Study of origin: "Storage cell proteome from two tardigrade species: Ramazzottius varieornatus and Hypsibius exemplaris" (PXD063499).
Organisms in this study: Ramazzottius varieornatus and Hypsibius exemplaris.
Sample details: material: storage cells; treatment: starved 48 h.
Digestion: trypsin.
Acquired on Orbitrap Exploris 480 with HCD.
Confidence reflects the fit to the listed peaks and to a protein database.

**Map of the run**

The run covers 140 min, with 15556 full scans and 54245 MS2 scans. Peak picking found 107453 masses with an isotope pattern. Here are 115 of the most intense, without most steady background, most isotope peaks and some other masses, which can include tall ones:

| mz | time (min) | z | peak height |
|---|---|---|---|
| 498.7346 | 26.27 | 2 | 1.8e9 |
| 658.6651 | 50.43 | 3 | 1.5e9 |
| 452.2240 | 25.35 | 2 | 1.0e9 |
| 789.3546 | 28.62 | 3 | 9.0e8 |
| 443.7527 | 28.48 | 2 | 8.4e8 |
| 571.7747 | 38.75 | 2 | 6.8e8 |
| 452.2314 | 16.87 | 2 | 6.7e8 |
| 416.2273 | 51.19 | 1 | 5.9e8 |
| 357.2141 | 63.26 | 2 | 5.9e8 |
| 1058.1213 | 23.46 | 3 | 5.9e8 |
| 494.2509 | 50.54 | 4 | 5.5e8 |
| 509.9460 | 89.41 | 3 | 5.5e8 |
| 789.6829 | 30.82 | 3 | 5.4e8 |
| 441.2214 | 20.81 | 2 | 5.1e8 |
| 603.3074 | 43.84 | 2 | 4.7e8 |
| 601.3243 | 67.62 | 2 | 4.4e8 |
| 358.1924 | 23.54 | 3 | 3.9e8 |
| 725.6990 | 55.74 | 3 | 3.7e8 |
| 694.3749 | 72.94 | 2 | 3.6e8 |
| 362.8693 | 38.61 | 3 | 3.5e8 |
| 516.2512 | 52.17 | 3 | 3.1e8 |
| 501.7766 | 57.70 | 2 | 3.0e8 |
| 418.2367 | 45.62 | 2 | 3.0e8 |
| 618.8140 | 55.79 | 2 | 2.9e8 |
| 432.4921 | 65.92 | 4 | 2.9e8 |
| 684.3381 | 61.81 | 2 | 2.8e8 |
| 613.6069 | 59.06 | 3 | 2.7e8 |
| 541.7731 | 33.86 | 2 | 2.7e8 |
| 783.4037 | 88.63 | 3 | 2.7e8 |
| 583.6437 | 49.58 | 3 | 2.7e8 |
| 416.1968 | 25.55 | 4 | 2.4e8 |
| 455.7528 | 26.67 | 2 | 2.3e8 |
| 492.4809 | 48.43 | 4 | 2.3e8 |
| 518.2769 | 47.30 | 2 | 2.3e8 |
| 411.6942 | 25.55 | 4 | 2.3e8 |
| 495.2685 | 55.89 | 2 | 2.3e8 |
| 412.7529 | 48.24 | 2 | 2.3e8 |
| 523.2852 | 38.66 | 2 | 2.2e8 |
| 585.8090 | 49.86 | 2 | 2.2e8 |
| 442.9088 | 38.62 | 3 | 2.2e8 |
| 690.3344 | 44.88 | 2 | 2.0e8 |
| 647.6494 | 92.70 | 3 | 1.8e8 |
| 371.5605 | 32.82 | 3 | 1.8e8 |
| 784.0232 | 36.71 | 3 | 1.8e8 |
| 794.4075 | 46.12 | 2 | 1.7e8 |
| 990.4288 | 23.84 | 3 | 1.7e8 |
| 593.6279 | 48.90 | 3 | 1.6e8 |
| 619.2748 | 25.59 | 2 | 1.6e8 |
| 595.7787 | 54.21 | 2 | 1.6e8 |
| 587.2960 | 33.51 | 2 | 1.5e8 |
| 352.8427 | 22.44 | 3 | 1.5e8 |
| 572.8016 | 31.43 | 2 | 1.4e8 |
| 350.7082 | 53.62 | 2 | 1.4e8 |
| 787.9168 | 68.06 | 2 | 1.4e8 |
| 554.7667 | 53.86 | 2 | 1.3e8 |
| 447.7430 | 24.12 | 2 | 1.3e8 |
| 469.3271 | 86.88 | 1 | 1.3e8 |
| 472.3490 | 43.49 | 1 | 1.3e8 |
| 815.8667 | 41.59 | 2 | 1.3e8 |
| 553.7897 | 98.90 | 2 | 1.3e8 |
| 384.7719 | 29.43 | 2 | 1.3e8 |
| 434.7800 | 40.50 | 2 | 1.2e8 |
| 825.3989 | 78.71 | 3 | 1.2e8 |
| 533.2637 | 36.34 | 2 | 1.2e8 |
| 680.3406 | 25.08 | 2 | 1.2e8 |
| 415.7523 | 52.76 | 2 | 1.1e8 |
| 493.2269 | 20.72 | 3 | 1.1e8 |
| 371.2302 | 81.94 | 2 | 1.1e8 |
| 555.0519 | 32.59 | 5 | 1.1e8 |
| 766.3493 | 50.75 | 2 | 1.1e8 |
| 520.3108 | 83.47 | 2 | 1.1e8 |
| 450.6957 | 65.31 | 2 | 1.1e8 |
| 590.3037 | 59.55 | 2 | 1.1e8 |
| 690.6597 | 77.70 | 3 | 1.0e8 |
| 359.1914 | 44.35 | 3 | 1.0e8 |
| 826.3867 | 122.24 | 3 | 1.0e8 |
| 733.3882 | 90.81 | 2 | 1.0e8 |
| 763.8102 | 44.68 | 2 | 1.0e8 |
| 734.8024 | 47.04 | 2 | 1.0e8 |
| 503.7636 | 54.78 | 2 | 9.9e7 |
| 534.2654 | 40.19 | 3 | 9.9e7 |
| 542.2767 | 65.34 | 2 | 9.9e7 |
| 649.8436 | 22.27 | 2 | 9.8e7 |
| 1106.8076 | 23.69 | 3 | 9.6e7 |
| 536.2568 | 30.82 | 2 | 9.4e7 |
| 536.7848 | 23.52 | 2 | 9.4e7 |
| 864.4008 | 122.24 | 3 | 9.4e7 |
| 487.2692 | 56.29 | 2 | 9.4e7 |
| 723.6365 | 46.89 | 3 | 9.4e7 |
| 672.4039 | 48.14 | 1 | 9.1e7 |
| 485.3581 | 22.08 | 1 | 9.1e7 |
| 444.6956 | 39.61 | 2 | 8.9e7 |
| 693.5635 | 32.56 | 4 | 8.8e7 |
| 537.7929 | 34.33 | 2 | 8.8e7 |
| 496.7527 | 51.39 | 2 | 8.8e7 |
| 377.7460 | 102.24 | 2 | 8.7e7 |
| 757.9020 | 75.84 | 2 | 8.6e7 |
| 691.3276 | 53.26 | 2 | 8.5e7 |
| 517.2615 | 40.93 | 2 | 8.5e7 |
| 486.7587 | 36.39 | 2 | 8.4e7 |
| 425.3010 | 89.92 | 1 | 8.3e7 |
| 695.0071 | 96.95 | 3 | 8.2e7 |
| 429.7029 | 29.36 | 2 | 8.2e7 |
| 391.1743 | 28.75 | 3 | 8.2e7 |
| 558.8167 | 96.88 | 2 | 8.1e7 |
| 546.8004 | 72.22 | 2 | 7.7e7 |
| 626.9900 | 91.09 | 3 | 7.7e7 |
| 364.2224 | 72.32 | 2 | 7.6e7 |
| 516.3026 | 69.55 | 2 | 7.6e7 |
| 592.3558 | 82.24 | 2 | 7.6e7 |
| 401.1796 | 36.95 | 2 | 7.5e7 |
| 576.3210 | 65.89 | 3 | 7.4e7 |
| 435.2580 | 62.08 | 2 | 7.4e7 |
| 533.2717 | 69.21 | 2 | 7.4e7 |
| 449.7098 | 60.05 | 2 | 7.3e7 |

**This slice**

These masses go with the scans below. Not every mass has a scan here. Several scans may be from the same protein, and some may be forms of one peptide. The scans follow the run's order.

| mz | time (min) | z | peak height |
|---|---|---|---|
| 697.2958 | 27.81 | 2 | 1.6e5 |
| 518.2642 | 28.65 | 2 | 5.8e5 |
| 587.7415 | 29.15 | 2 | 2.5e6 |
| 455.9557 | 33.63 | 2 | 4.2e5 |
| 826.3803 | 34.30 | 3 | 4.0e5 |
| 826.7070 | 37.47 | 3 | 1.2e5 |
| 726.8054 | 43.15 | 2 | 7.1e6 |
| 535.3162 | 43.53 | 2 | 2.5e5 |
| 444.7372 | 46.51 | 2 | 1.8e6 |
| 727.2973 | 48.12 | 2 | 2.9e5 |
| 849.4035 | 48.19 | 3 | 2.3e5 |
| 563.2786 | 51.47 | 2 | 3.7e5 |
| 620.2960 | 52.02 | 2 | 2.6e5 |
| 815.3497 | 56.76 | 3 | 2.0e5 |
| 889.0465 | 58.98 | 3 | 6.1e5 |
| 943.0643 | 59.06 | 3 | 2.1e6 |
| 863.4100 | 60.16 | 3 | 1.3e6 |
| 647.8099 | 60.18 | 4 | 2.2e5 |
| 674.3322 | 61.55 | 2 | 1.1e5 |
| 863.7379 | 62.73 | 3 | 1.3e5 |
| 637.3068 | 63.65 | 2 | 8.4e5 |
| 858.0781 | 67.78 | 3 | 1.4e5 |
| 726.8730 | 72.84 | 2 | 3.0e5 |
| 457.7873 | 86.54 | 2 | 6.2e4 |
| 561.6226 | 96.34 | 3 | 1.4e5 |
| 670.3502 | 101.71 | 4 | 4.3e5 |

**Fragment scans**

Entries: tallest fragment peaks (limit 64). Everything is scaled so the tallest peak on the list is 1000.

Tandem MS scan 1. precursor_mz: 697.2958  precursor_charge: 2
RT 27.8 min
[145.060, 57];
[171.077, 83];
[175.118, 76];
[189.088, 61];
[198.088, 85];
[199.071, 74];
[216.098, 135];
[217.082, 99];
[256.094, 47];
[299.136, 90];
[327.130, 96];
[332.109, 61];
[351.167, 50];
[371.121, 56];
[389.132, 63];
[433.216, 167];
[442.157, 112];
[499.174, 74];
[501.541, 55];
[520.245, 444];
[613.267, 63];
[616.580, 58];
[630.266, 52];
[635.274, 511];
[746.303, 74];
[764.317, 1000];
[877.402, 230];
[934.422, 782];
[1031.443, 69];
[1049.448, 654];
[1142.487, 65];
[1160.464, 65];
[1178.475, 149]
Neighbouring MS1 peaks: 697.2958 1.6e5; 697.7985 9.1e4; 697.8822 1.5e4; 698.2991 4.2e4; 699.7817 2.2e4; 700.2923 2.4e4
Rank 1: AGSEDGLEDSGNSR 99%
From: Uncharacterized protein (RvY_00487-1, A0A1D1UMV6)
Peaks accounted for: int. GS = 145.06, y1 = 175.12, int. SE-28 = 189.09, b3-18 = 198.09, int. SE-18 = 199.07, b3 = 216.10, int. SE = 217.08, b4-18 = 327.13, int. SED = 332.11, int. GSED = 389.13, y4 = 433.22, b5-18 = 442.16, b6-18 = 499.17, y5 = 520.25, b7 = 630.27, y6 = 635.27, y7-18 = 746.30, y7 = 764.32, y8 = 877.40, y9 = 934.42, y10-18 = 1031.44, y10 = 1049.45

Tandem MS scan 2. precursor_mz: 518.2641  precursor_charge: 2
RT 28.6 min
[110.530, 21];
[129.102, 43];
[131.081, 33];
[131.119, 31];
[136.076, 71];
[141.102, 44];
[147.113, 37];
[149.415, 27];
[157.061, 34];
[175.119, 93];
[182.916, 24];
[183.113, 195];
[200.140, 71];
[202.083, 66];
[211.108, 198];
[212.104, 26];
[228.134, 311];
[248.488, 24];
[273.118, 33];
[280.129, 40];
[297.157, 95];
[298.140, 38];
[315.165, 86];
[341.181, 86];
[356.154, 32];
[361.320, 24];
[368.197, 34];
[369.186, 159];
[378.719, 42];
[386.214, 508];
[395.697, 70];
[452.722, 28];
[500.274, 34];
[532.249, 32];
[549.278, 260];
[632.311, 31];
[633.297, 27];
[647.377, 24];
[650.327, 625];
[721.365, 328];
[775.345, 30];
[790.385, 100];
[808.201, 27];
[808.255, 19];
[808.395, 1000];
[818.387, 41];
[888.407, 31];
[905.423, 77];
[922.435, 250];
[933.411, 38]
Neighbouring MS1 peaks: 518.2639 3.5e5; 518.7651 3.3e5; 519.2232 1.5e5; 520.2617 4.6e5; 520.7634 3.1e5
Rank 1: LNSATYPNR 99%
From: Uncharacterized protein (RvY_02388-1, A0A1D1UMW5)
Peaks accounted for: imm Y = 136.08, y1 = 175.12, a2 = 200.14, int. NS = 202.08, b2-17 = 211.11, int. PN = 212.10, b2 = 228.13, int. NSA = 273.12, b3-18 = 297.16, b3-17 = 298.14, b3 = 315.17, y3-17 = 369.19, y3 = 386.21, y7-18^2 = 395.70, y4-17 = 532.25, y4 = 549.28, y6 = 721.37, y7-18 = 790.39, y7 = 808.40, y8 = 922.44

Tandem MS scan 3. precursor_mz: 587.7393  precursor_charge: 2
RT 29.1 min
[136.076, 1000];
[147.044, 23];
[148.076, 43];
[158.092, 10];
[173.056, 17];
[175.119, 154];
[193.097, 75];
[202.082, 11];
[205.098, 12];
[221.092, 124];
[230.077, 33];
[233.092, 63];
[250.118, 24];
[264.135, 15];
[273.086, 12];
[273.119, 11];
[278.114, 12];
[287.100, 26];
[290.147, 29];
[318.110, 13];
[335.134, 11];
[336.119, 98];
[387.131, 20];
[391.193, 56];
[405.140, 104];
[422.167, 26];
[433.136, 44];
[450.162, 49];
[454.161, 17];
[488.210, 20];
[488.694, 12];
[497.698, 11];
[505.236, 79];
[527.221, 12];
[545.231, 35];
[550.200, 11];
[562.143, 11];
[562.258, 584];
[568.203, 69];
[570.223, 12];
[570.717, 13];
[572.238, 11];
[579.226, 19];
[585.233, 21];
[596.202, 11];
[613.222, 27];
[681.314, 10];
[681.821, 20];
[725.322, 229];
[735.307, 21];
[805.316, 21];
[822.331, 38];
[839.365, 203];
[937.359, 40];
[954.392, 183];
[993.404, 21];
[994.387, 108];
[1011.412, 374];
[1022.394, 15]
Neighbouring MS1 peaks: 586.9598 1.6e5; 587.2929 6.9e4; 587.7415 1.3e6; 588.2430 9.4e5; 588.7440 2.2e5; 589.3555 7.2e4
Rank 1: YGDNYGNTDR 99%
From: Uncharacterized protein (RvY_02388-1, A0A1D1UMW5)
Peaks accounted for: imm Y = 136.08, y1-17 = 158.09, int. GD = 173.06, y1 = 175.12, a2 = 193.10, int. DN-28 = 202.08, b2 = 221.09, int. DN = 230.08, int. NY-28 = 250.12, y2-17 = 273.12, int. NY = 278.11, int. GDN = 287.10, y2 = 290.15, b3-18 = 318.11, int. NYG = 335.13, b3 = 336.12, y3 = 391.19, a4 = 422.17, b4-17 = 433.14, b4 = 450.16, y4-17 = 488.21, y9-17^2 = 497.70, y4 = 505.24, y5-17 = 545.23, y5 = 562.26, parent-17^2 = 579.23, a5 = 585.23, b5-17 = 596.20, b5 = 613.22, y6 = 725.32, y7-17 = 822.33, y7 = 839.37, y8-17 = 937.36, y8 = 954.39, y9-18 = 993.40, y9-17 = 994.39, y9 = 1011.41

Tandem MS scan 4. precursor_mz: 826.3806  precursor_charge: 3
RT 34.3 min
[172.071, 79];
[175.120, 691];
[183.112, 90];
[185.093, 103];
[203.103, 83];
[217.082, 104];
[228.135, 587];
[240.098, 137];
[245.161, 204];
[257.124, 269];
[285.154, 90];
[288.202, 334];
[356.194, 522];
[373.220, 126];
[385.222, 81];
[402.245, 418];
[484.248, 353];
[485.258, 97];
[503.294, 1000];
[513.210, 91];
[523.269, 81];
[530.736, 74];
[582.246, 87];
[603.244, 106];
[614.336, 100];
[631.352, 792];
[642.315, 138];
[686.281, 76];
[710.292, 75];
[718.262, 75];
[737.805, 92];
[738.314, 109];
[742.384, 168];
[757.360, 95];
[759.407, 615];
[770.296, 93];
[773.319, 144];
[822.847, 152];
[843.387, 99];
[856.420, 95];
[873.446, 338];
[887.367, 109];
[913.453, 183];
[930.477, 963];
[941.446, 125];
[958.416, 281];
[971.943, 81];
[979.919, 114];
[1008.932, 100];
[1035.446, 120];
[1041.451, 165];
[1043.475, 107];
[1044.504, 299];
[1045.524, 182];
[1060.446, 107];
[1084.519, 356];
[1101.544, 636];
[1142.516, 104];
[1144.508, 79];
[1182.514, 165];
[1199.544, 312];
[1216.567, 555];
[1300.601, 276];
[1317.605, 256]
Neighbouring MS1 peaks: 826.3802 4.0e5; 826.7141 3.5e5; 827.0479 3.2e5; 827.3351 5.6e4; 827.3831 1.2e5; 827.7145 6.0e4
Rank 1: AGVQQGTNSDTTTDGNGNQQTNIR 99%
From: Uncharacterized protein (RvY_04287, A0A1D1V0E3)
Peaks accounted for: int. GN = 172.07, y1 = 175.12, int. TT-18 = 185.09, int. TT = 203.10, int. DT = 217.08, b3 = 228.14, int. QQ = 257.12, int. GVQ = 285.15, y2 = 288.20, b4 = 356.19, y3-17 = 385.22, y3 = 402.25, b5 = 484.25, y4 = 503.29, b6-18 = 523.27, y5-17 = 614.34, y5 = 631.35, b7 = 642.32, y6-17 = 742.38, y6 = 759.41, b9 = 843.39, y7-17 = 856.42, y7 = 873.45, y8-17 = 913.45, y8 = 930.48, b10 = 958.42, b11-18 = 1041.45, y9 = 1044.50, y10-17 = 1084.52, y10 = 1101.54, b12-18 = 1142.52, y11-17 = 1199.54, y11 = 1216.57, y12-17 = 1300.60, y12 = 1317.61

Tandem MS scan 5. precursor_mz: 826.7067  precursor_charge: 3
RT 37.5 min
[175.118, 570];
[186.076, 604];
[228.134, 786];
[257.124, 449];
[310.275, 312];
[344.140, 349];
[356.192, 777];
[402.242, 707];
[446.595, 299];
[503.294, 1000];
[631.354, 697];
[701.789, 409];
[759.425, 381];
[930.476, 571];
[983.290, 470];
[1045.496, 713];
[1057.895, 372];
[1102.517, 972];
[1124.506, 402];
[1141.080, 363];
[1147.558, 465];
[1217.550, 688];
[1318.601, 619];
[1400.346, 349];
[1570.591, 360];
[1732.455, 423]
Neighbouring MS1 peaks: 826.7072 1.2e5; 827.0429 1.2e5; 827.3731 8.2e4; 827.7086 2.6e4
Compared with scan 4, this peptide measures about 0.98 Da heavier. The peaks in common include that scan's b3, b4, y1, y3, y4, y5 and y8. Shifted by that mass: that scan's y9 to 1045.50, y10 to 1102.52, y11 to 1217.55, y12 to 1318.60.
Rank 1: AGVQQGTNSDTTTDGN(+0.98)GNQQTNIR 98%
From: Uncharacterized protein (RvY_04287, A0A1D1V0E3)
Peaks accounted for: y1 = 175.12, b3 = 228.13, int. QQ = 257.12, b4 = 356.19, y3 = 402.24, y4 = 503.29, y5 = 631.35, y8 = 930.48, y9 = 1045.50, y10 = 1102.52, y11 = 1217.55, y12 = 1318.60

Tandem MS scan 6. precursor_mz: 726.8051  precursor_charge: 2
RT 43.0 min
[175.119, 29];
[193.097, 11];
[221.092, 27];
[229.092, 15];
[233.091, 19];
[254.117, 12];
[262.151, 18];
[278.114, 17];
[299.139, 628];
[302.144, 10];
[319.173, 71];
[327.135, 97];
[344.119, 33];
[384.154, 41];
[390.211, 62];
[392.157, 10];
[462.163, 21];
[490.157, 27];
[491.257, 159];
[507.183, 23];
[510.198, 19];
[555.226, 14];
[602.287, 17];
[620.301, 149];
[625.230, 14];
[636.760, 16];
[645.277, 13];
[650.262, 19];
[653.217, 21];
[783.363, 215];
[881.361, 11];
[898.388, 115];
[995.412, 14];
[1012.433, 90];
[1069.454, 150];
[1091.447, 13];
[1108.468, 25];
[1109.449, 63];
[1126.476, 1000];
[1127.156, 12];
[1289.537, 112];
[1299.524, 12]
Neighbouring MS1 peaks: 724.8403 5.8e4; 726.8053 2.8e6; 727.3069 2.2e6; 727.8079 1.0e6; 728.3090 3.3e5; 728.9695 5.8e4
Rank 1: YYGGNDYETAGSR 99%
From: Uncharacterized protein (RvY_02388-1, A0A1D1UMW5)
Peaks accounted for: y1 = 175.12, int. YG-28 = 193.10, int. YG = 221.09, int. GGN = 229.09, y2 = 262.15, int. YGG = 278.11, a2 = 299.14, y3-17 = 302.14, y3 = 319.17, b2 = 327.14, int. GGND = 344.12, b3 = 384.15, y4 = 390.21, int. YGGN = 392.16, y5 = 491.26, b5 = 555.23, y6-18 = 602.29, y6 = 620.30, y12-17^2 = 636.76, y12^2 = 645.28, b6-17 = 653.22, y7 = 783.36, y8-17 = 881.36, y8 = 898.39, y9-17 = 995.41, y9 = 1012.43, y10 = 1069.45, y11-18 = 1108.47, y11-17 = 1109.45, y11 = 1126.48, y12 = 1289.54

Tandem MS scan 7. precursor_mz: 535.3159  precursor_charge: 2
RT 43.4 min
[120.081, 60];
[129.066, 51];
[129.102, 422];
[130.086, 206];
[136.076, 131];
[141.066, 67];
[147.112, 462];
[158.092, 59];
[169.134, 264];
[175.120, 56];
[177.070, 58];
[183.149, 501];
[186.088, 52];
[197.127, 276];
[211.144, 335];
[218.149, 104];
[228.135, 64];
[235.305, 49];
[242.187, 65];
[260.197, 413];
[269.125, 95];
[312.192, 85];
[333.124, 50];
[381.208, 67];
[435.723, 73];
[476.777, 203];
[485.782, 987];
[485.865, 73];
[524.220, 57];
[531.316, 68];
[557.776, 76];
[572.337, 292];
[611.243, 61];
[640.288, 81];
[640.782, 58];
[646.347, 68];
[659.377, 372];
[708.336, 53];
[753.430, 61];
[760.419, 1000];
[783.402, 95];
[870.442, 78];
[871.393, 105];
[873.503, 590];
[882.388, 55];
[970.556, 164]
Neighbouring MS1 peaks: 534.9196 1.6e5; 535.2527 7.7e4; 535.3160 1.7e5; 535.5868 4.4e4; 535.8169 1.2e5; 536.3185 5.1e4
Rank 1: VPLTSPTGVAK 98%
From: Uncharacterized protein (RvY_02066, A0A1D1UPE8)
Peaks accounted for: y1-18 = 129.10, y1-17 = 130.09, y1 = 147.11, a2 = 169.13, int. PL-28 = 183.15, b2 = 197.13, int. PL = 211.14, y2 = 218.15, int. GVA = 228.14, int. PLT = 312.19, y10-18^2 = 476.78, y10^2 = 485.78, y6 = 572.34, y7 = 659.38, y8 = 760.42, y9 = 873.50, y10 = 970.56

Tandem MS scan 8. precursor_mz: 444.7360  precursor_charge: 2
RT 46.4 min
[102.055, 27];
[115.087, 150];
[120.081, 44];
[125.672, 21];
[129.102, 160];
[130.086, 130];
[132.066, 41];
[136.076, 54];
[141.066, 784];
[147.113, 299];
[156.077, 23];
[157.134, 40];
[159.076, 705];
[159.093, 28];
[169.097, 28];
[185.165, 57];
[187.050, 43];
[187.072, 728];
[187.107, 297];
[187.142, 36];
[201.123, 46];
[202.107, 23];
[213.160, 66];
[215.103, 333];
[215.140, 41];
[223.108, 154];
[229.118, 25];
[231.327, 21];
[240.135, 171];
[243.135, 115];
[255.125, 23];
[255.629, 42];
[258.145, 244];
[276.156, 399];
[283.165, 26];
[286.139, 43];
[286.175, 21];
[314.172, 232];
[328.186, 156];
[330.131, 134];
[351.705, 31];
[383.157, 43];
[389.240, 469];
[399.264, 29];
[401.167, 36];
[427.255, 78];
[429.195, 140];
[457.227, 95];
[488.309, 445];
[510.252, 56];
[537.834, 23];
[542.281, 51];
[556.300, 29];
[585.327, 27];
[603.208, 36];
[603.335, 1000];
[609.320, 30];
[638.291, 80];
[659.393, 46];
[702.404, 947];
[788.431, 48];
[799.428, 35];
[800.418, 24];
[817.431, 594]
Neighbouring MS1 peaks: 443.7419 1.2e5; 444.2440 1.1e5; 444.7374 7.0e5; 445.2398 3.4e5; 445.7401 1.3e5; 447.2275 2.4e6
Rank 1: ADVDVLEK 99%
From: Globin domain-containing protein (RvY_17919, A0A1D1W7H5)
Peaks accounted for: imm E = 102.06, y1-18 = 129.10, y1-17 = 130.09, y1 = 147.11, a2 = 159.08, int. VL-28 = 185.17, b2 = 187.07, int. DV-28 = 187.11, int. VL = 213.16, int. DV = 215.10, int. LE-28 = 215.14, int. LE = 243.14, a3 = 258.15, y2 = 276.16, b3 = 286.14, int. VDV = 314.17, int. DVL = 328.19, int. DVD = 330.13, y6^2 = 351.71, b4-18 = 383.16, y3 = 389.24, b4 = 401.17, int. VDVL = 427.26, int. DVDV = 429.20, int. DVLE = 457.23, y4 = 488.31, y5-18 = 585.33, y5 = 603.34, y6 = 702.40, y7-18 = 799.43, y7 = 817.43

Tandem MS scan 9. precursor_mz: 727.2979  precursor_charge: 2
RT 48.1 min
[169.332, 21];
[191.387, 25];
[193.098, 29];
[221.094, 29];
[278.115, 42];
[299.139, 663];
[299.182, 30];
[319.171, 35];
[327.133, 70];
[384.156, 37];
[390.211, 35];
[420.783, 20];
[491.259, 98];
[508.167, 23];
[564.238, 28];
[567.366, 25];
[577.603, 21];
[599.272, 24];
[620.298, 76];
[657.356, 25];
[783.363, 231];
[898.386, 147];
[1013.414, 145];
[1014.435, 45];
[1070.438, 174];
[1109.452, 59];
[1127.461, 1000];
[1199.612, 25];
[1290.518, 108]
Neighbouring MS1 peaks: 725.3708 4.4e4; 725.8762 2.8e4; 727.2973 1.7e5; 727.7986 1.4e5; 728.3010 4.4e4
Against scan 6, this peptide measures about 0.99 Da heavier. Shared peaks include scan 6's b2, b3, y3, y4, y5, y6, y7 and y8. Shifted by that mass: scan 6's y9 to 1013.41, y10 to 1070.44, y11 to 1127.46, y12 to 1290.52.
Rank 1: YYGGN(+0.98)DYETAGSR 99%
From: Uncharacterized protein (RvY_02388-1, A0A1D1UMW5)
Peaks accounted for: int. YGG = 278.12, a2 = 299.14, y3 = 319.17, b2 = 327.13, b3 = 384.16, y4 = 390.21, y5 = 491.26, y11^2 = 564.24, y6 = 620.30, y7 = 783.36, y8 = 898.39, y9 = 1013.41, y10 = 1070.44, y11-18 = 1109.45, y11 = 1127.46, y12 = 1290.52

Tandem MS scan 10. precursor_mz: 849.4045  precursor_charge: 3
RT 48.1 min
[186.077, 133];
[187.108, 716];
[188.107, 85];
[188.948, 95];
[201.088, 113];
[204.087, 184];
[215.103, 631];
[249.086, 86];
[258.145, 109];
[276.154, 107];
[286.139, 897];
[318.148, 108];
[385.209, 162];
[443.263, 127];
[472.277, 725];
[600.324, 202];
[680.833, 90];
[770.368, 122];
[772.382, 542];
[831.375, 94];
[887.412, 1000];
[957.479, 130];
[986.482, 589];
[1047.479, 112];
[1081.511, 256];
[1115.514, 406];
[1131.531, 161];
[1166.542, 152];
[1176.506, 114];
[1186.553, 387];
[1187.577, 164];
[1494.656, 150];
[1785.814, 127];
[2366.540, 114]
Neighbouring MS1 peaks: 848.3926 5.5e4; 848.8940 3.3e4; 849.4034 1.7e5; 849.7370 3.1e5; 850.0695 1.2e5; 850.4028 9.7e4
Rank 1: DVAVM(+15.99)TKPETNGTAEVDGDQPVEK 99%
From: Valine--tRNA ligase, mitochondrial (RvY_07193-1, A0A1D1V177)
Peaks accounted for: a2 = 187.11, int. AE = 201.09, b2 = 215.10, a3 = 258.15, y2 = 276.15, b3 = 286.14, int. AVM(+15.99) = 318.15, b4 = 385.21, y4 = 472.28, b13^2 = 680.83, y7 = 772.38, y8 = 887.41, y9 = 986.48, y20^2 = 1081.51, y10 = 1115.51, y22^2 = 1166.54, y11 = 1186.55, y17 = 1785.81

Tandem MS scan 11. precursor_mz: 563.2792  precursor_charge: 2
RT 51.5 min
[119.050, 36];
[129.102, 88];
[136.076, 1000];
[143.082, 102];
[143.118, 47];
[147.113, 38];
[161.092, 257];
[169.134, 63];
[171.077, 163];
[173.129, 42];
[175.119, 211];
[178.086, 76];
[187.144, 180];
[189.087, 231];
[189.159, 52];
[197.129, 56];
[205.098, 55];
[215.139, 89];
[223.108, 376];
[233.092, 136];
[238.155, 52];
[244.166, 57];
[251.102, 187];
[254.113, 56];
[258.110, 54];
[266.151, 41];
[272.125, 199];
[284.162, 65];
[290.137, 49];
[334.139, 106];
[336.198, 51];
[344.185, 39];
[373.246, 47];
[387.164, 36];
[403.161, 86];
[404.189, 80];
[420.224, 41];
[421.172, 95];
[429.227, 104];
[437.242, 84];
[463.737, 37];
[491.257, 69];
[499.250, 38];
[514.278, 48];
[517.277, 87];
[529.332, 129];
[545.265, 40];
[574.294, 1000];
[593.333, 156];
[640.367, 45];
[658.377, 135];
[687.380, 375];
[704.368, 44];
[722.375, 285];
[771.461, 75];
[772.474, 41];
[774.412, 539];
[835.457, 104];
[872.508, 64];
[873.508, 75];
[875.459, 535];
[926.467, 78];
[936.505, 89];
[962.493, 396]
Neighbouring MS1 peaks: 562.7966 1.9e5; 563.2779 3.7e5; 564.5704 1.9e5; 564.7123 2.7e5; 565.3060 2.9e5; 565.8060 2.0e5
Rank 1: YSTSIGLNDR 99%
From: Uncharacterized protein (RvY_02388-1, A0A1D1UMW5)
Peaks accounted for: imm Y = 136.08, int. ST-28 = 161.09, int. ST-18 = 171.08, y1 = 175.12, int. ST = 189.09, a2 = 223.11, b2-18 = 233.09, b2 = 251.10, b3-18 = 334.14, y3-17 = 387.16, y3 = 404.19, b4-18 = 421.17, y8-18^2 = 429.23, y4 = 517.28, y5 = 574.29, y6 = 687.38, b7-18 = 704.37, b7 = 722.38, y7 = 774.41, y8 = 875.46, y9 = 962.49

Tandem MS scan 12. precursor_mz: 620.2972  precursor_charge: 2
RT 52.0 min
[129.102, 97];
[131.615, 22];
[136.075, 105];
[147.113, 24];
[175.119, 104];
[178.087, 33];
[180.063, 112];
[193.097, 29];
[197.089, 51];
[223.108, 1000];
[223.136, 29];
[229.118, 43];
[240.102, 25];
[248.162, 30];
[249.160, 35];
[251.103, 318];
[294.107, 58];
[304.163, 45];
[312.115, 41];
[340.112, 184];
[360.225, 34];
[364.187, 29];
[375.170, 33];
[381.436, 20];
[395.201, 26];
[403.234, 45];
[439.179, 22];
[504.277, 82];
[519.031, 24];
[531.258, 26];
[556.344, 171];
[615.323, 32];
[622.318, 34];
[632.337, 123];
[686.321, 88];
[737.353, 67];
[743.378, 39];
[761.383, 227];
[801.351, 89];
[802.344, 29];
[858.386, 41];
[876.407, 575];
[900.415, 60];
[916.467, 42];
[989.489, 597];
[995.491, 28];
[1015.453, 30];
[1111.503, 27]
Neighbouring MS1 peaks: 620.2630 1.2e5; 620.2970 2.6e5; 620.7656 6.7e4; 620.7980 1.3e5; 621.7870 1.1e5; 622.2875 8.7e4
Rank 1: SYLDEQTVER 99%
From: Serine/threonine-protein phosphatase 2A activator (RvY_17454-1, A0A1D1W967)
Peaks accounted for: imm Y = 136.08, y1 = 175.12, a2 = 223.11, int. LD = 229.12, b2 = 251.10, y2 = 304.16, b3 = 364.19, y3 = 403.23, y4 = 504.28, y5 = 632.34, y6-18 = 743.38, y6 = 761.38, y7-18 = 858.39, y7 = 876.41, y8 = 989.49

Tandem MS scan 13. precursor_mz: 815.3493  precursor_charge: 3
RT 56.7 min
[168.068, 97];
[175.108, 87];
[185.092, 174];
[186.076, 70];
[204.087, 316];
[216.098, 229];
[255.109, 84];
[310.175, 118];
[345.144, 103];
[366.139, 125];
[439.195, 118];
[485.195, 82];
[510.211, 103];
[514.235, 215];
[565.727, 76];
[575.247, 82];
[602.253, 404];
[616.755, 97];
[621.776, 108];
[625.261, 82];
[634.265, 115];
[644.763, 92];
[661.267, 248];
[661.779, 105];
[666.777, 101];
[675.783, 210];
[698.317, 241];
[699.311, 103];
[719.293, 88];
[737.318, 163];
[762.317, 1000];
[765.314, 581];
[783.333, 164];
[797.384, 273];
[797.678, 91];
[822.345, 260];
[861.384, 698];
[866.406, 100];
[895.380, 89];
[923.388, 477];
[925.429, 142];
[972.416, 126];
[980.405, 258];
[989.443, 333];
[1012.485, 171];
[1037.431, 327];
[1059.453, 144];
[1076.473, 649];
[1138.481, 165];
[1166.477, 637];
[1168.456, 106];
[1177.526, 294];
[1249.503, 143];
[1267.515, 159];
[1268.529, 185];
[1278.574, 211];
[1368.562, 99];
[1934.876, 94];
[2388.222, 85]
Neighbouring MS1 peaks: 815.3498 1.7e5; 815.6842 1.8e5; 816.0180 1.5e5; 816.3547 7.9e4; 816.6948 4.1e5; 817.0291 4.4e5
Rank 1: DRDSQYGTGGETTSQVTM(+15.99)CTYK 99%
From: Uncharacterized protein (RvY_02388-1, A0A1D1UMW5)
Peaks accounted for: int. SQ = 216.10, b2-17 = 255.11, y2 = 310.18, b10-18^2 = 510.21, y4 = 514.24, b5 = 602.25, b12-18^2 = 625.26, b12^2 = 634.27, y5 = 661.27, b13-18^2 = 675.78, y6-64 = 698.32, b14-18^2 = 719.29, a6 = 737.32, y6 = 762.32, b6 = 765.31, b15-18^2 = 783.33, y7-64 = 797.38, b7 = 822.35, y7 = 861.38, b8 = 923.39, y8-17 = 972.42, b9 = 980.41, y8 = 989.44, b10 = 1037.43, y9-17 = 1059.45, y9 = 1076.47, a11 = 1138.48, b11 = 1166.48, y10 = 1177.53, b12-18 = 1249.50, b12 = 1267.52, b12+i = 1268.53, y11 = 1278.57, b13 = 1368.56

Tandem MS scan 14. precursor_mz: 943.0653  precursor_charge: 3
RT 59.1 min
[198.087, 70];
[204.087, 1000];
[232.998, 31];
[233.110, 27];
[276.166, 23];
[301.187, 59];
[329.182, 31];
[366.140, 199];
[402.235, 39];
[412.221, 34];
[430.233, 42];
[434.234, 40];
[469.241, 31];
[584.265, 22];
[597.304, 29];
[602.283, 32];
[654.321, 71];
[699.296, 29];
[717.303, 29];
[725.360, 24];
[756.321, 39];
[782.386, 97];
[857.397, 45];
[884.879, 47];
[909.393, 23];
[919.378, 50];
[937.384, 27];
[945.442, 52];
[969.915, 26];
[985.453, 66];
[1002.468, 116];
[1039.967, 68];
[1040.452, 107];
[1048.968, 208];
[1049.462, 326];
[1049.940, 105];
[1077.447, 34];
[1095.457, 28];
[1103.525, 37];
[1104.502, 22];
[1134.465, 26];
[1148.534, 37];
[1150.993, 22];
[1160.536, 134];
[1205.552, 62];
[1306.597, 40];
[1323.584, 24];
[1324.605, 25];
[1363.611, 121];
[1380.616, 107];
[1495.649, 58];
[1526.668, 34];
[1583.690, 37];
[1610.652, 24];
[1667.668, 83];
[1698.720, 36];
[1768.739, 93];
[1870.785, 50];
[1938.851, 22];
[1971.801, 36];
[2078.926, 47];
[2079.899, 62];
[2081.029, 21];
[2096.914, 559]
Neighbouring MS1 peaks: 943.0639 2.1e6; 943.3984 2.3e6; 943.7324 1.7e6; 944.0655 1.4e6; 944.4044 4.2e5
Rank 1: GTGLTGDDGYGTGYGAGYGTTR plus O-linked sugar of composition HexNAc2Hex2 (+730.264 Da), site not determined 90%
From: Uncharacterized protein (RvY_02388-1, A0A1D1UMW5)
Peaks accounted for: b3-18 = 198.09, HexNAc = 204.09, y2 = 276.17, a4 = 301.19, b4 = 329.18, HexHexNAc = 366.14, a5 = 402.24, b5-18 = 412.22, b5 = 430.23, y4 = 434.23, b6-18 = 469.24, b7-18 = 584.27, y5 = 597.30, b7 = 602.28, y6 = 654.32, b8-18 = 699.30, b8 = 717.30, y7 = 725.36, b9-18 = 756.32, y8 = 782.39, y18^2 = 884.88, a10 = 909.39, b10-18 = 919.38, b10 = 937.38, y9 = 945.44, y20^2 = 969.92, y10-17 = 985.45, y10 = 1002.47, Y0^2 = 1048.97, Y0^2+i = 1049.46, b12-18 = 1077.45, b12 = 1095.46, y11 = 1103.53, b13-18 = 1134.47, y12 = 1160.54, y13 = 1323.58, y14-17 = 1363.61, y14 = 1380.62, y15 = 1495.65, y16 = 1610.65, y17 = 1667.67, y18 = 1768.74, y20 = 1938.85, Y0 = 2096.91

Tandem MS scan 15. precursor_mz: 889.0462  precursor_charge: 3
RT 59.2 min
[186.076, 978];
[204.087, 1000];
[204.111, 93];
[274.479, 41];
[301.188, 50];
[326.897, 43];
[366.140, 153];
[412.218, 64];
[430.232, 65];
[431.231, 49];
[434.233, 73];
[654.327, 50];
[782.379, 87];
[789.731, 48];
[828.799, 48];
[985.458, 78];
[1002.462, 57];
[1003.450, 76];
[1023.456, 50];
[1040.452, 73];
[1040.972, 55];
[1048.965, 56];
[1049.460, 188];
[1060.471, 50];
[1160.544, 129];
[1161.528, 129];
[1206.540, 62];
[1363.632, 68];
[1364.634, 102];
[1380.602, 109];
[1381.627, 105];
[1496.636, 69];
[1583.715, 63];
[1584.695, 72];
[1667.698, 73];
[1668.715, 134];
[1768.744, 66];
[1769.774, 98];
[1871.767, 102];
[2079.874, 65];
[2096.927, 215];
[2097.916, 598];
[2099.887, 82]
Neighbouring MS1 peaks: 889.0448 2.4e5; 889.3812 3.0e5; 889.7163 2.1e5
Rank 1: unknown

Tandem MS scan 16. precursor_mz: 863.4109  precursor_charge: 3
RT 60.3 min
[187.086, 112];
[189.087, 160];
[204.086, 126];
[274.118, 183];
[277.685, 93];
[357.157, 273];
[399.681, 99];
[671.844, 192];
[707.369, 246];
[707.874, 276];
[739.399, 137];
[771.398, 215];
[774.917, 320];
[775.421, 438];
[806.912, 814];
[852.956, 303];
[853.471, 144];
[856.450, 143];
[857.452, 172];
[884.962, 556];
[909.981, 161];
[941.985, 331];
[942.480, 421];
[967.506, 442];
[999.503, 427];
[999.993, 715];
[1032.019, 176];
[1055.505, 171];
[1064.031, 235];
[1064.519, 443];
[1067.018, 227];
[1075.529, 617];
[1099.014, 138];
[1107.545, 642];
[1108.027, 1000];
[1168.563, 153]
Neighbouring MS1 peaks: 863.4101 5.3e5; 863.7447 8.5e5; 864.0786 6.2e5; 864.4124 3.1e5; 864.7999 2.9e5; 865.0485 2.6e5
Rank 1: TSWSEDNGVAQAGM(+15.99)RPQPLAATER 90%
From: Uncharacterized protein (RvY_02388-1, A0A1D1UMW5)
Peaks accounted for: b2 = 189.09, int. SW = 274.12, b3-18 = 357.16, y12^2 = 671.84, y13^2 = 707.37, y13^2+i = 707.87, y14-64^2 = 739.40, y14^2 = 771.40, y15-64^2 = 774.92, y15-64^2+i = 775.42, y15^2 = 806.91, y16^2 = 856.45, y17^2 = 884.96, y18-64^2 = 909.98, y18^2 = 941.99, y18^2+i = 942.48, y19^2 = 999.50, y20-64^2 = 1032.02, y20-17^2 = 1055.51, y20^2 = 1064.03, y21-64^2 = 1075.53, y21-17^2 = 1099.01, y21^2 = 1107.55

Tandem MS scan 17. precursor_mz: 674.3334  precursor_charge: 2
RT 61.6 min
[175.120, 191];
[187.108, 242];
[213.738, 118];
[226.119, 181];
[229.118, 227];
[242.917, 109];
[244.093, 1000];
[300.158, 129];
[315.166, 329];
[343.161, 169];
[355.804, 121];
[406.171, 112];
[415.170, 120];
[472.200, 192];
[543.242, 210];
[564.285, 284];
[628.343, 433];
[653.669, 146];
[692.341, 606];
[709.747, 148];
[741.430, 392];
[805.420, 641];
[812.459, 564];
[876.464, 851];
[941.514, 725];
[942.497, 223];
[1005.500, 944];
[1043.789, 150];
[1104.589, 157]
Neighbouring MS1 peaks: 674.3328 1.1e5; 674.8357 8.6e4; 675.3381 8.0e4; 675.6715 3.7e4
Rank 1: AGDVEAIQEM(+15.99)IR 99%
From: Uncharacterized protein (RvY_06254-2, A0A1D1V1G0)
Peaks accounted for: y1 = 175.12, int. VE = 229.12, b3 = 244.09, int. VEA = 300.16, a4 = 315.17, b4 = 343.16, b5 = 472.20, b6 = 543.24, y4 = 564.29, y5-64 = 628.34, y5 = 692.34, y6-64 = 741.43, y6 = 805.42, y7-64 = 812.46, y7 = 876.46, y8 = 1005.50, y9 = 1104.59

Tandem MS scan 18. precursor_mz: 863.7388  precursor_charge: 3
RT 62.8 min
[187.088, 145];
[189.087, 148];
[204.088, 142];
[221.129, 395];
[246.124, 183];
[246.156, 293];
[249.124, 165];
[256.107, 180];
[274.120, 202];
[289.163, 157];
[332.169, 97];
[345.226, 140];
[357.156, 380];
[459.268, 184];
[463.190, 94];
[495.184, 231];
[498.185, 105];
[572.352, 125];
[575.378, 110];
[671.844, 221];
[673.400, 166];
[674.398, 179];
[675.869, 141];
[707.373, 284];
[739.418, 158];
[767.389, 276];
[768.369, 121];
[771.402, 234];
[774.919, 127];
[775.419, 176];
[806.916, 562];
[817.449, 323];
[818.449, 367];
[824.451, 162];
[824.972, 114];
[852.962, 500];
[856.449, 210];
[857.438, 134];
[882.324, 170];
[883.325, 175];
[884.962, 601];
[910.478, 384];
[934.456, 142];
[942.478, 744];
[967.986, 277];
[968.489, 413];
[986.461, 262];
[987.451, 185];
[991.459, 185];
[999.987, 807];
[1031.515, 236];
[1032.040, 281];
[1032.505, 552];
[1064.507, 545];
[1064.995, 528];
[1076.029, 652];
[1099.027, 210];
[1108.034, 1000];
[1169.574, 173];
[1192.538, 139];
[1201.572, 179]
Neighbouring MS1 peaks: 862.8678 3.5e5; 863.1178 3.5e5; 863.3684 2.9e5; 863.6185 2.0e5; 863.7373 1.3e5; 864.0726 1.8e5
Compared with scan 16, this peptide measures about 0.98 Da heavier. The peaks in common include scan 16's b2, y12^2, y13^2, y14^2, y15^2, y16^2 and y17^2. Shifted by that mass, divided by the ion's charge: scan 16's y18^2 to 942.48, y19^2 to 999.99, y20^2 to 1064.51, y21^2 to 1108.03.
Rank 1: TSWSEDN(+0.98)GVAQAGM(+15.99)RPQPLAATER 85%
From: Uncharacterized protein (RvY_02388-1, A0A1D1UMW5)
Peaks accounted for: b2 = 189.09, b3-18 = 357.16, y12^2 = 671.84, y13^2 = 707.37, y7-18 = 739.42, y14^2 = 771.40, y15-64^2 = 774.92, y15-64^2+i = 775.42, y15^2 = 806.92, y16-64^2 = 824.45, y17-64^2 = 852.96, y16^2 = 856.45, y17^2 = 884.96, y18-64^2 = 910.48, y18^2 = 942.48, y19-64^2 = 967.99, y19-64^2+i = 968.49, y19-17^2 = 991.46, y19^2 = 999.99, y20-64^2 = 1032.51, y20^2 = 1064.51, y21-64^2 = 1076.03, y21-18^2 = 1099.03, y21^2 = 1108.03, y22-17^2 = 1192.54

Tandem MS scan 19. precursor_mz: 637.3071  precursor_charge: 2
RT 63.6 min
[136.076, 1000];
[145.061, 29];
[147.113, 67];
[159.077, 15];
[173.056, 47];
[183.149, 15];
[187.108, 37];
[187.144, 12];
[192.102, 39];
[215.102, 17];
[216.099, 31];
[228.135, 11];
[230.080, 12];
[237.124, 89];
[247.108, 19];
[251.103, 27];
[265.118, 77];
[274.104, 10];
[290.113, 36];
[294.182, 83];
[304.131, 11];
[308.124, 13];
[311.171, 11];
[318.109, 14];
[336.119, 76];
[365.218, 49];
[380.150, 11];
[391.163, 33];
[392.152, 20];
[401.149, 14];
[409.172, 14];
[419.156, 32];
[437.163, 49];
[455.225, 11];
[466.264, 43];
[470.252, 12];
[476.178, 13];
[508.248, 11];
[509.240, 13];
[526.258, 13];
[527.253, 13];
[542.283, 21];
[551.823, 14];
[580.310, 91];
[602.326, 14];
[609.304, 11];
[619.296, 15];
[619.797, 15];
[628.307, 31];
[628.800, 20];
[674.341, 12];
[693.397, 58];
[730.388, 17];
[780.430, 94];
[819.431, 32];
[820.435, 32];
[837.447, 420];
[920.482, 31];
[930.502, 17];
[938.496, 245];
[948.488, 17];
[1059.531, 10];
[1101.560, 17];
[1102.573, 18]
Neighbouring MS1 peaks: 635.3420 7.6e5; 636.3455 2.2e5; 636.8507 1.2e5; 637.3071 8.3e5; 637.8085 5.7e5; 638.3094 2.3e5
Rank 1: GDYTGSINTAFK 99%
From: Uncharacterized protein (RvY_02388-1, A0A1D1UMW5)
Peaks accounted for: imm Y = 136.08, a2 = 145.06, y1 = 147.11, int. TG = 159.08, b2 = 173.06, int. NT = 216.10, int. IN = 228.14, int. YT-28 = 237.12, int. YT-18 = 247.11, int. YT = 265.12, y2 = 294.18, a3 = 308.12, b3-18 = 318.11, b3 = 336.12, y3 = 365.22, a4 = 409.17, b4-18 = 419.16, b4 = 437.16, y4 = 466.26, b5-18 = 476.18, y10-18^2 = 542.28, y5 = 580.31, parent-18^2 = 628.31, parent-17^2 = 628.80, y6 = 693.40, y7 = 780.43, y8-18 = 819.43, y8-18+i = 820.44, y8 = 837.45, y9-18 = 920.48, y9 = 938.50, y10 = 1101.56

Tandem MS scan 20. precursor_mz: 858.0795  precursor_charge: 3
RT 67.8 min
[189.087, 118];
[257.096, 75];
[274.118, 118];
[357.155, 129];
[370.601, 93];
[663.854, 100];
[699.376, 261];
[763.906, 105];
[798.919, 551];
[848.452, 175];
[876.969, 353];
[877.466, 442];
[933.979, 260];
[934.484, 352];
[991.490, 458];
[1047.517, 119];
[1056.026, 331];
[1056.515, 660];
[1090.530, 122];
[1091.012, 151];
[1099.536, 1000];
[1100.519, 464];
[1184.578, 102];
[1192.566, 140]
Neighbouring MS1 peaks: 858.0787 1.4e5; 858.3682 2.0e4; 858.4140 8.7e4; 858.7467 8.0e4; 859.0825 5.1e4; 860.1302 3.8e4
Relative to scan 16, this peptide measures about 15.99 Da lighter. The peaks in common include that scan's b2. Moved by the same mass, divided by the ion's charge: scan 16's y12^2 to 663.85, y13^2 to 699.38, y15^2 to 798.92, y16^2 to 848.45, y17^2 to 876.97.
Rank 1: TSWSEDNGVAQAGMRPQPLAATER 90%
From: Uncharacterized protein (RvY_02388-1, A0A1D1UMW5)
Peaks accounted for: b2 = 189.09, int. SW = 274.12, b3-18 = 357.16, y12^2 = 663.85, y13^2 = 699.38, y15^2 = 798.92, y16^2 = 848.45, y17^2 = 876.97, y17^2+i = 877.47, y18^2 = 933.98, y18^2+i = 934.48, y19^2 = 991.49, y20-17^2 = 1047.52, y20^2 = 1056.03, y21-18^2 = 1090.53, y21-17^2 = 1091.01, y21^2 = 1099.54, y22^2 = 1192.57

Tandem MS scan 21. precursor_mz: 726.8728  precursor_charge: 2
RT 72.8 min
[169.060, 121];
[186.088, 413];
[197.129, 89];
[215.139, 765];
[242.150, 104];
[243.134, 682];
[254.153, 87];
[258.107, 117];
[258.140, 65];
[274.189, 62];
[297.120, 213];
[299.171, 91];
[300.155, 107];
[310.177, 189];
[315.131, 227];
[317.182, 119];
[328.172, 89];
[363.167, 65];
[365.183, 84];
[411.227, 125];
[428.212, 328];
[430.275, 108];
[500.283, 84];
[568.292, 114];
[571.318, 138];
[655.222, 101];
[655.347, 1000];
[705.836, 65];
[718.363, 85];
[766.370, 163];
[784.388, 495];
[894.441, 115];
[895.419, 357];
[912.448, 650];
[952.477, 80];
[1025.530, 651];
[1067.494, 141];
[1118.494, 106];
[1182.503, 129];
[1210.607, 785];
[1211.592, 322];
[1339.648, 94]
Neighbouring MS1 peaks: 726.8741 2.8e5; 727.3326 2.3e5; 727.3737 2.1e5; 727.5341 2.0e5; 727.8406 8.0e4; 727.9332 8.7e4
Rank 1: LEGQIQEPFTYK 99%
From: EamA domain-containing protein (RvY_08944-1, A0A1D1VFL4)
Peaks accounted for: int. GQ = 186.09, a2 = 215.14, int. QI = 242.15, b2 = 243.13, int. QE = 258.11, int. EGQ-18 = 297.12, int. GQI = 299.17, b3 = 300.16, y2 = 310.18, int. EGQ = 315.13, y3 = 411.23, b4 = 428.21, y9-18^2 = 568.29, y5 = 655.35, parent-17^2 = 718.36, y6-18 = 766.37, y6 = 784.39, y7-18 = 894.44, y7-17 = 895.42, y7 = 912.45, y8 = 1025.53, y10 = 1210.61, y11 = 1339.65

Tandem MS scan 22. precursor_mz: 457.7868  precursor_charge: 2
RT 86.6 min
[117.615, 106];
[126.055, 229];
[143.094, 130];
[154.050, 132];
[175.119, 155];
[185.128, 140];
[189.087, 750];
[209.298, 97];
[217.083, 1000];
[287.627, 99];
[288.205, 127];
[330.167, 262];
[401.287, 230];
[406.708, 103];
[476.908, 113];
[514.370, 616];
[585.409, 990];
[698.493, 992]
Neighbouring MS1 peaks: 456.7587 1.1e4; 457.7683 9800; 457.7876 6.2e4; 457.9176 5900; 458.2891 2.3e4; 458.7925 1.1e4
Rank 1: SELALLLR 99%
From: Peptidase C45 hydrolase domain-containing protein (RvY_06449-1, A0A1D1UYN0)
Peaks accounted for: y1 = 175.12, int. LA = 185.13, a2 = 189.09, b2 = 217.08, y2 = 288.21, b3 = 330.17, y3 = 401.29, y4 = 514.37, y5 = 585.41, y6 = 698.49

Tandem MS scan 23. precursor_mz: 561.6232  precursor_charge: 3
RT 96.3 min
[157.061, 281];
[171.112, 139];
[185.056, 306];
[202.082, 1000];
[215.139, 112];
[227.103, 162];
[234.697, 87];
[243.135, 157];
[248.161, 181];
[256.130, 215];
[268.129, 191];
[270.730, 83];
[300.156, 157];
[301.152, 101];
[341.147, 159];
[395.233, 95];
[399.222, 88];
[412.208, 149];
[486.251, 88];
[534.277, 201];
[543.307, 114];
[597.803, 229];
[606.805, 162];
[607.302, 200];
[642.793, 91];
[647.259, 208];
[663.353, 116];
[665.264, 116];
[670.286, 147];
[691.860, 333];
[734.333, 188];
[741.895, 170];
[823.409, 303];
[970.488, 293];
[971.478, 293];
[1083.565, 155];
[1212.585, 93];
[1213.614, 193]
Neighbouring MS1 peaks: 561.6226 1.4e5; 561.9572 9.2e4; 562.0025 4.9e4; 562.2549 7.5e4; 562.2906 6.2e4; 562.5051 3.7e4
Rank 1: SNVGIELFHQYFTK 99%
From: Globin domain-containing protein (RvY_17919, A0A1D1W7H5)
Peaks accounted for: int. GI = 171.11, b2-17 = 185.06, b2 = 202.08, int. IE-28 = 215.14, int. IE = 243.14, y2 = 248.16, int. GIE = 300.16, b3 = 301.15, b4-17 = 341.15, y3 = 395.23, int. VGIE = 399.22, y6^2 = 412.21, y9-18^2 = 597.80, y9^2 = 606.81, y9^2+i = 607.30, y10^2 = 663.35, y11^2 = 691.86, y6 = 823.41, y7 = 970.49, y8 = 1083.57, y9 = 1212.59

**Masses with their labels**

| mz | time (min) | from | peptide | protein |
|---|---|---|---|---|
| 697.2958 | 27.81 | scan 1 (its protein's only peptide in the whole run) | AGSEDGLEDSGNSR | Uncharacterized protein (A0A1D1UMV6) (rests on one peptide) |
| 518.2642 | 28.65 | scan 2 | LNSATYPNR | Uncharacterized protein (A0A1D1UMW5) |
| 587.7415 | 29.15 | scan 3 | YGDNYGNTDR | Uncharacterized protein (A0A1D1UMW5) |
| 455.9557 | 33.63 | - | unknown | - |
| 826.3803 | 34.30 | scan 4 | AGVQQGTNSDTTTDGNGNQQTNIR | Uncharacterized protein (A0A1D1V0E3) |
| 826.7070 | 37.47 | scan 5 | AGVQQGTNSDTTTDGN(+0.98)GNQQTNIR | Uncharacterized protein (A0A1D1V0E3) |
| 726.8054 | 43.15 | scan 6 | YYGGNDYETAGSR | Uncharacterized protein (A0A1D1UMW5) |
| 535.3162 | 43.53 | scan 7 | VPLTSPTGVAK | Uncharacterized protein (A0A1D1UPE8) |
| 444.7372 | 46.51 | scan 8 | ADVDVLEK | Globin domain-containing protein (A0A1D1W7H5) |
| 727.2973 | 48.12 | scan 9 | YYGGN(+0.98)DYETAGSR | Uncharacterized protein (A0A1D1UMW5) |
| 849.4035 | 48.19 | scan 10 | DVAVM(+15.99)TKPETNGTAEVDGDQPVEK | Valine--tRNA ligase, mitochondrial (A0A1D1V177) |
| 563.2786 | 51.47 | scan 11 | YSTSIGLNDR | Uncharacterized protein (A0A1D1UMW5) |
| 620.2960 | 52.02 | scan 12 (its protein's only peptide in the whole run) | SYLDEQTVER | Serine/threonine-protein phosphatase 2A activator (A0A1D1W967) (rests on one peptide) |
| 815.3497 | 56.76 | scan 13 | DRDSQYGTGGETTSQVTM(+15.99)CTYK | Uncharacterized protein (A0A1D1UMW5) |
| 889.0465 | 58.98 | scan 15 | unknown | - |
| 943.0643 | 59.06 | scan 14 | GTGLTGDDGYGTGYGAGYGTTR with O-linked sugar of composition HexNAc2Hex2 (+730.264 Da); the site is not settled | Uncharacterized protein (A0A1D1UMW5) |
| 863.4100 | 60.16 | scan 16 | TSWSEDNGVAQAGM(+15.99)RPQPLAATER | Uncharacterized protein (A0A1D1UMW5) |
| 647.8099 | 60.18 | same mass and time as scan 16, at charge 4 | TSWSEDNGVAQAGM(+15.99)RPQPLAATER | Uncharacterized protein (A0A1D1UMW5) |
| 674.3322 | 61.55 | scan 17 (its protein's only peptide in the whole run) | AGDVEAIQEM(+15.99)IR | Uncharacterized protein (A0A1D1V1G0) (rests on one peptide) |
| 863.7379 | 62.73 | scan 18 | TSWSEDN(+0.98)GVAQAGM(+15.99)RPQPLAATER | Uncharacterized protein (A0A1D1UMW5) |
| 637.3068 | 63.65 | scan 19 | GDYTGSINTAFK | Uncharacterized protein (A0A1D1UMW5) |
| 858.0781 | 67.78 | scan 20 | TSWSEDNGVAQAGMRPQPLAATER | Uncharacterized protein (A0A1D1UMW5) |
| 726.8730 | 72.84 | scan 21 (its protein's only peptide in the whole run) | LEGQIQEPFTYK | EamA domain-containing protein (A0A1D1VFL4) (rests on one peptide) |
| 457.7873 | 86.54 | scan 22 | SELALLLR | Peptidase C45 hydrolase domain-containing protein (A0A1D1UYN0) |
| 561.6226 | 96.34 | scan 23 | SNVGIELFHQYFTK | Globin domain-containing protein (A0A1D1W7H5) |
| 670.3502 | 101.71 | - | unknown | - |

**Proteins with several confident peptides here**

- Scans 2, 3, 6, 9, 11, 13, 14, 16, 18, 19 and 20: 8 peptides of Uncharacterized protein (RvY_02388-1, A0A1D1UMW5). These scans cover residues 156-167, 179-200, 203-225, 233-242, 249-257, 271-292 and 330-353 of its 426 residues.
- Scans 8 and 23: 2 peptides of Globin domain-containing protein (RvY_17919, A0A1D1W7H5). These scans cover residues 8-15 and 51-64 of its 195 residues.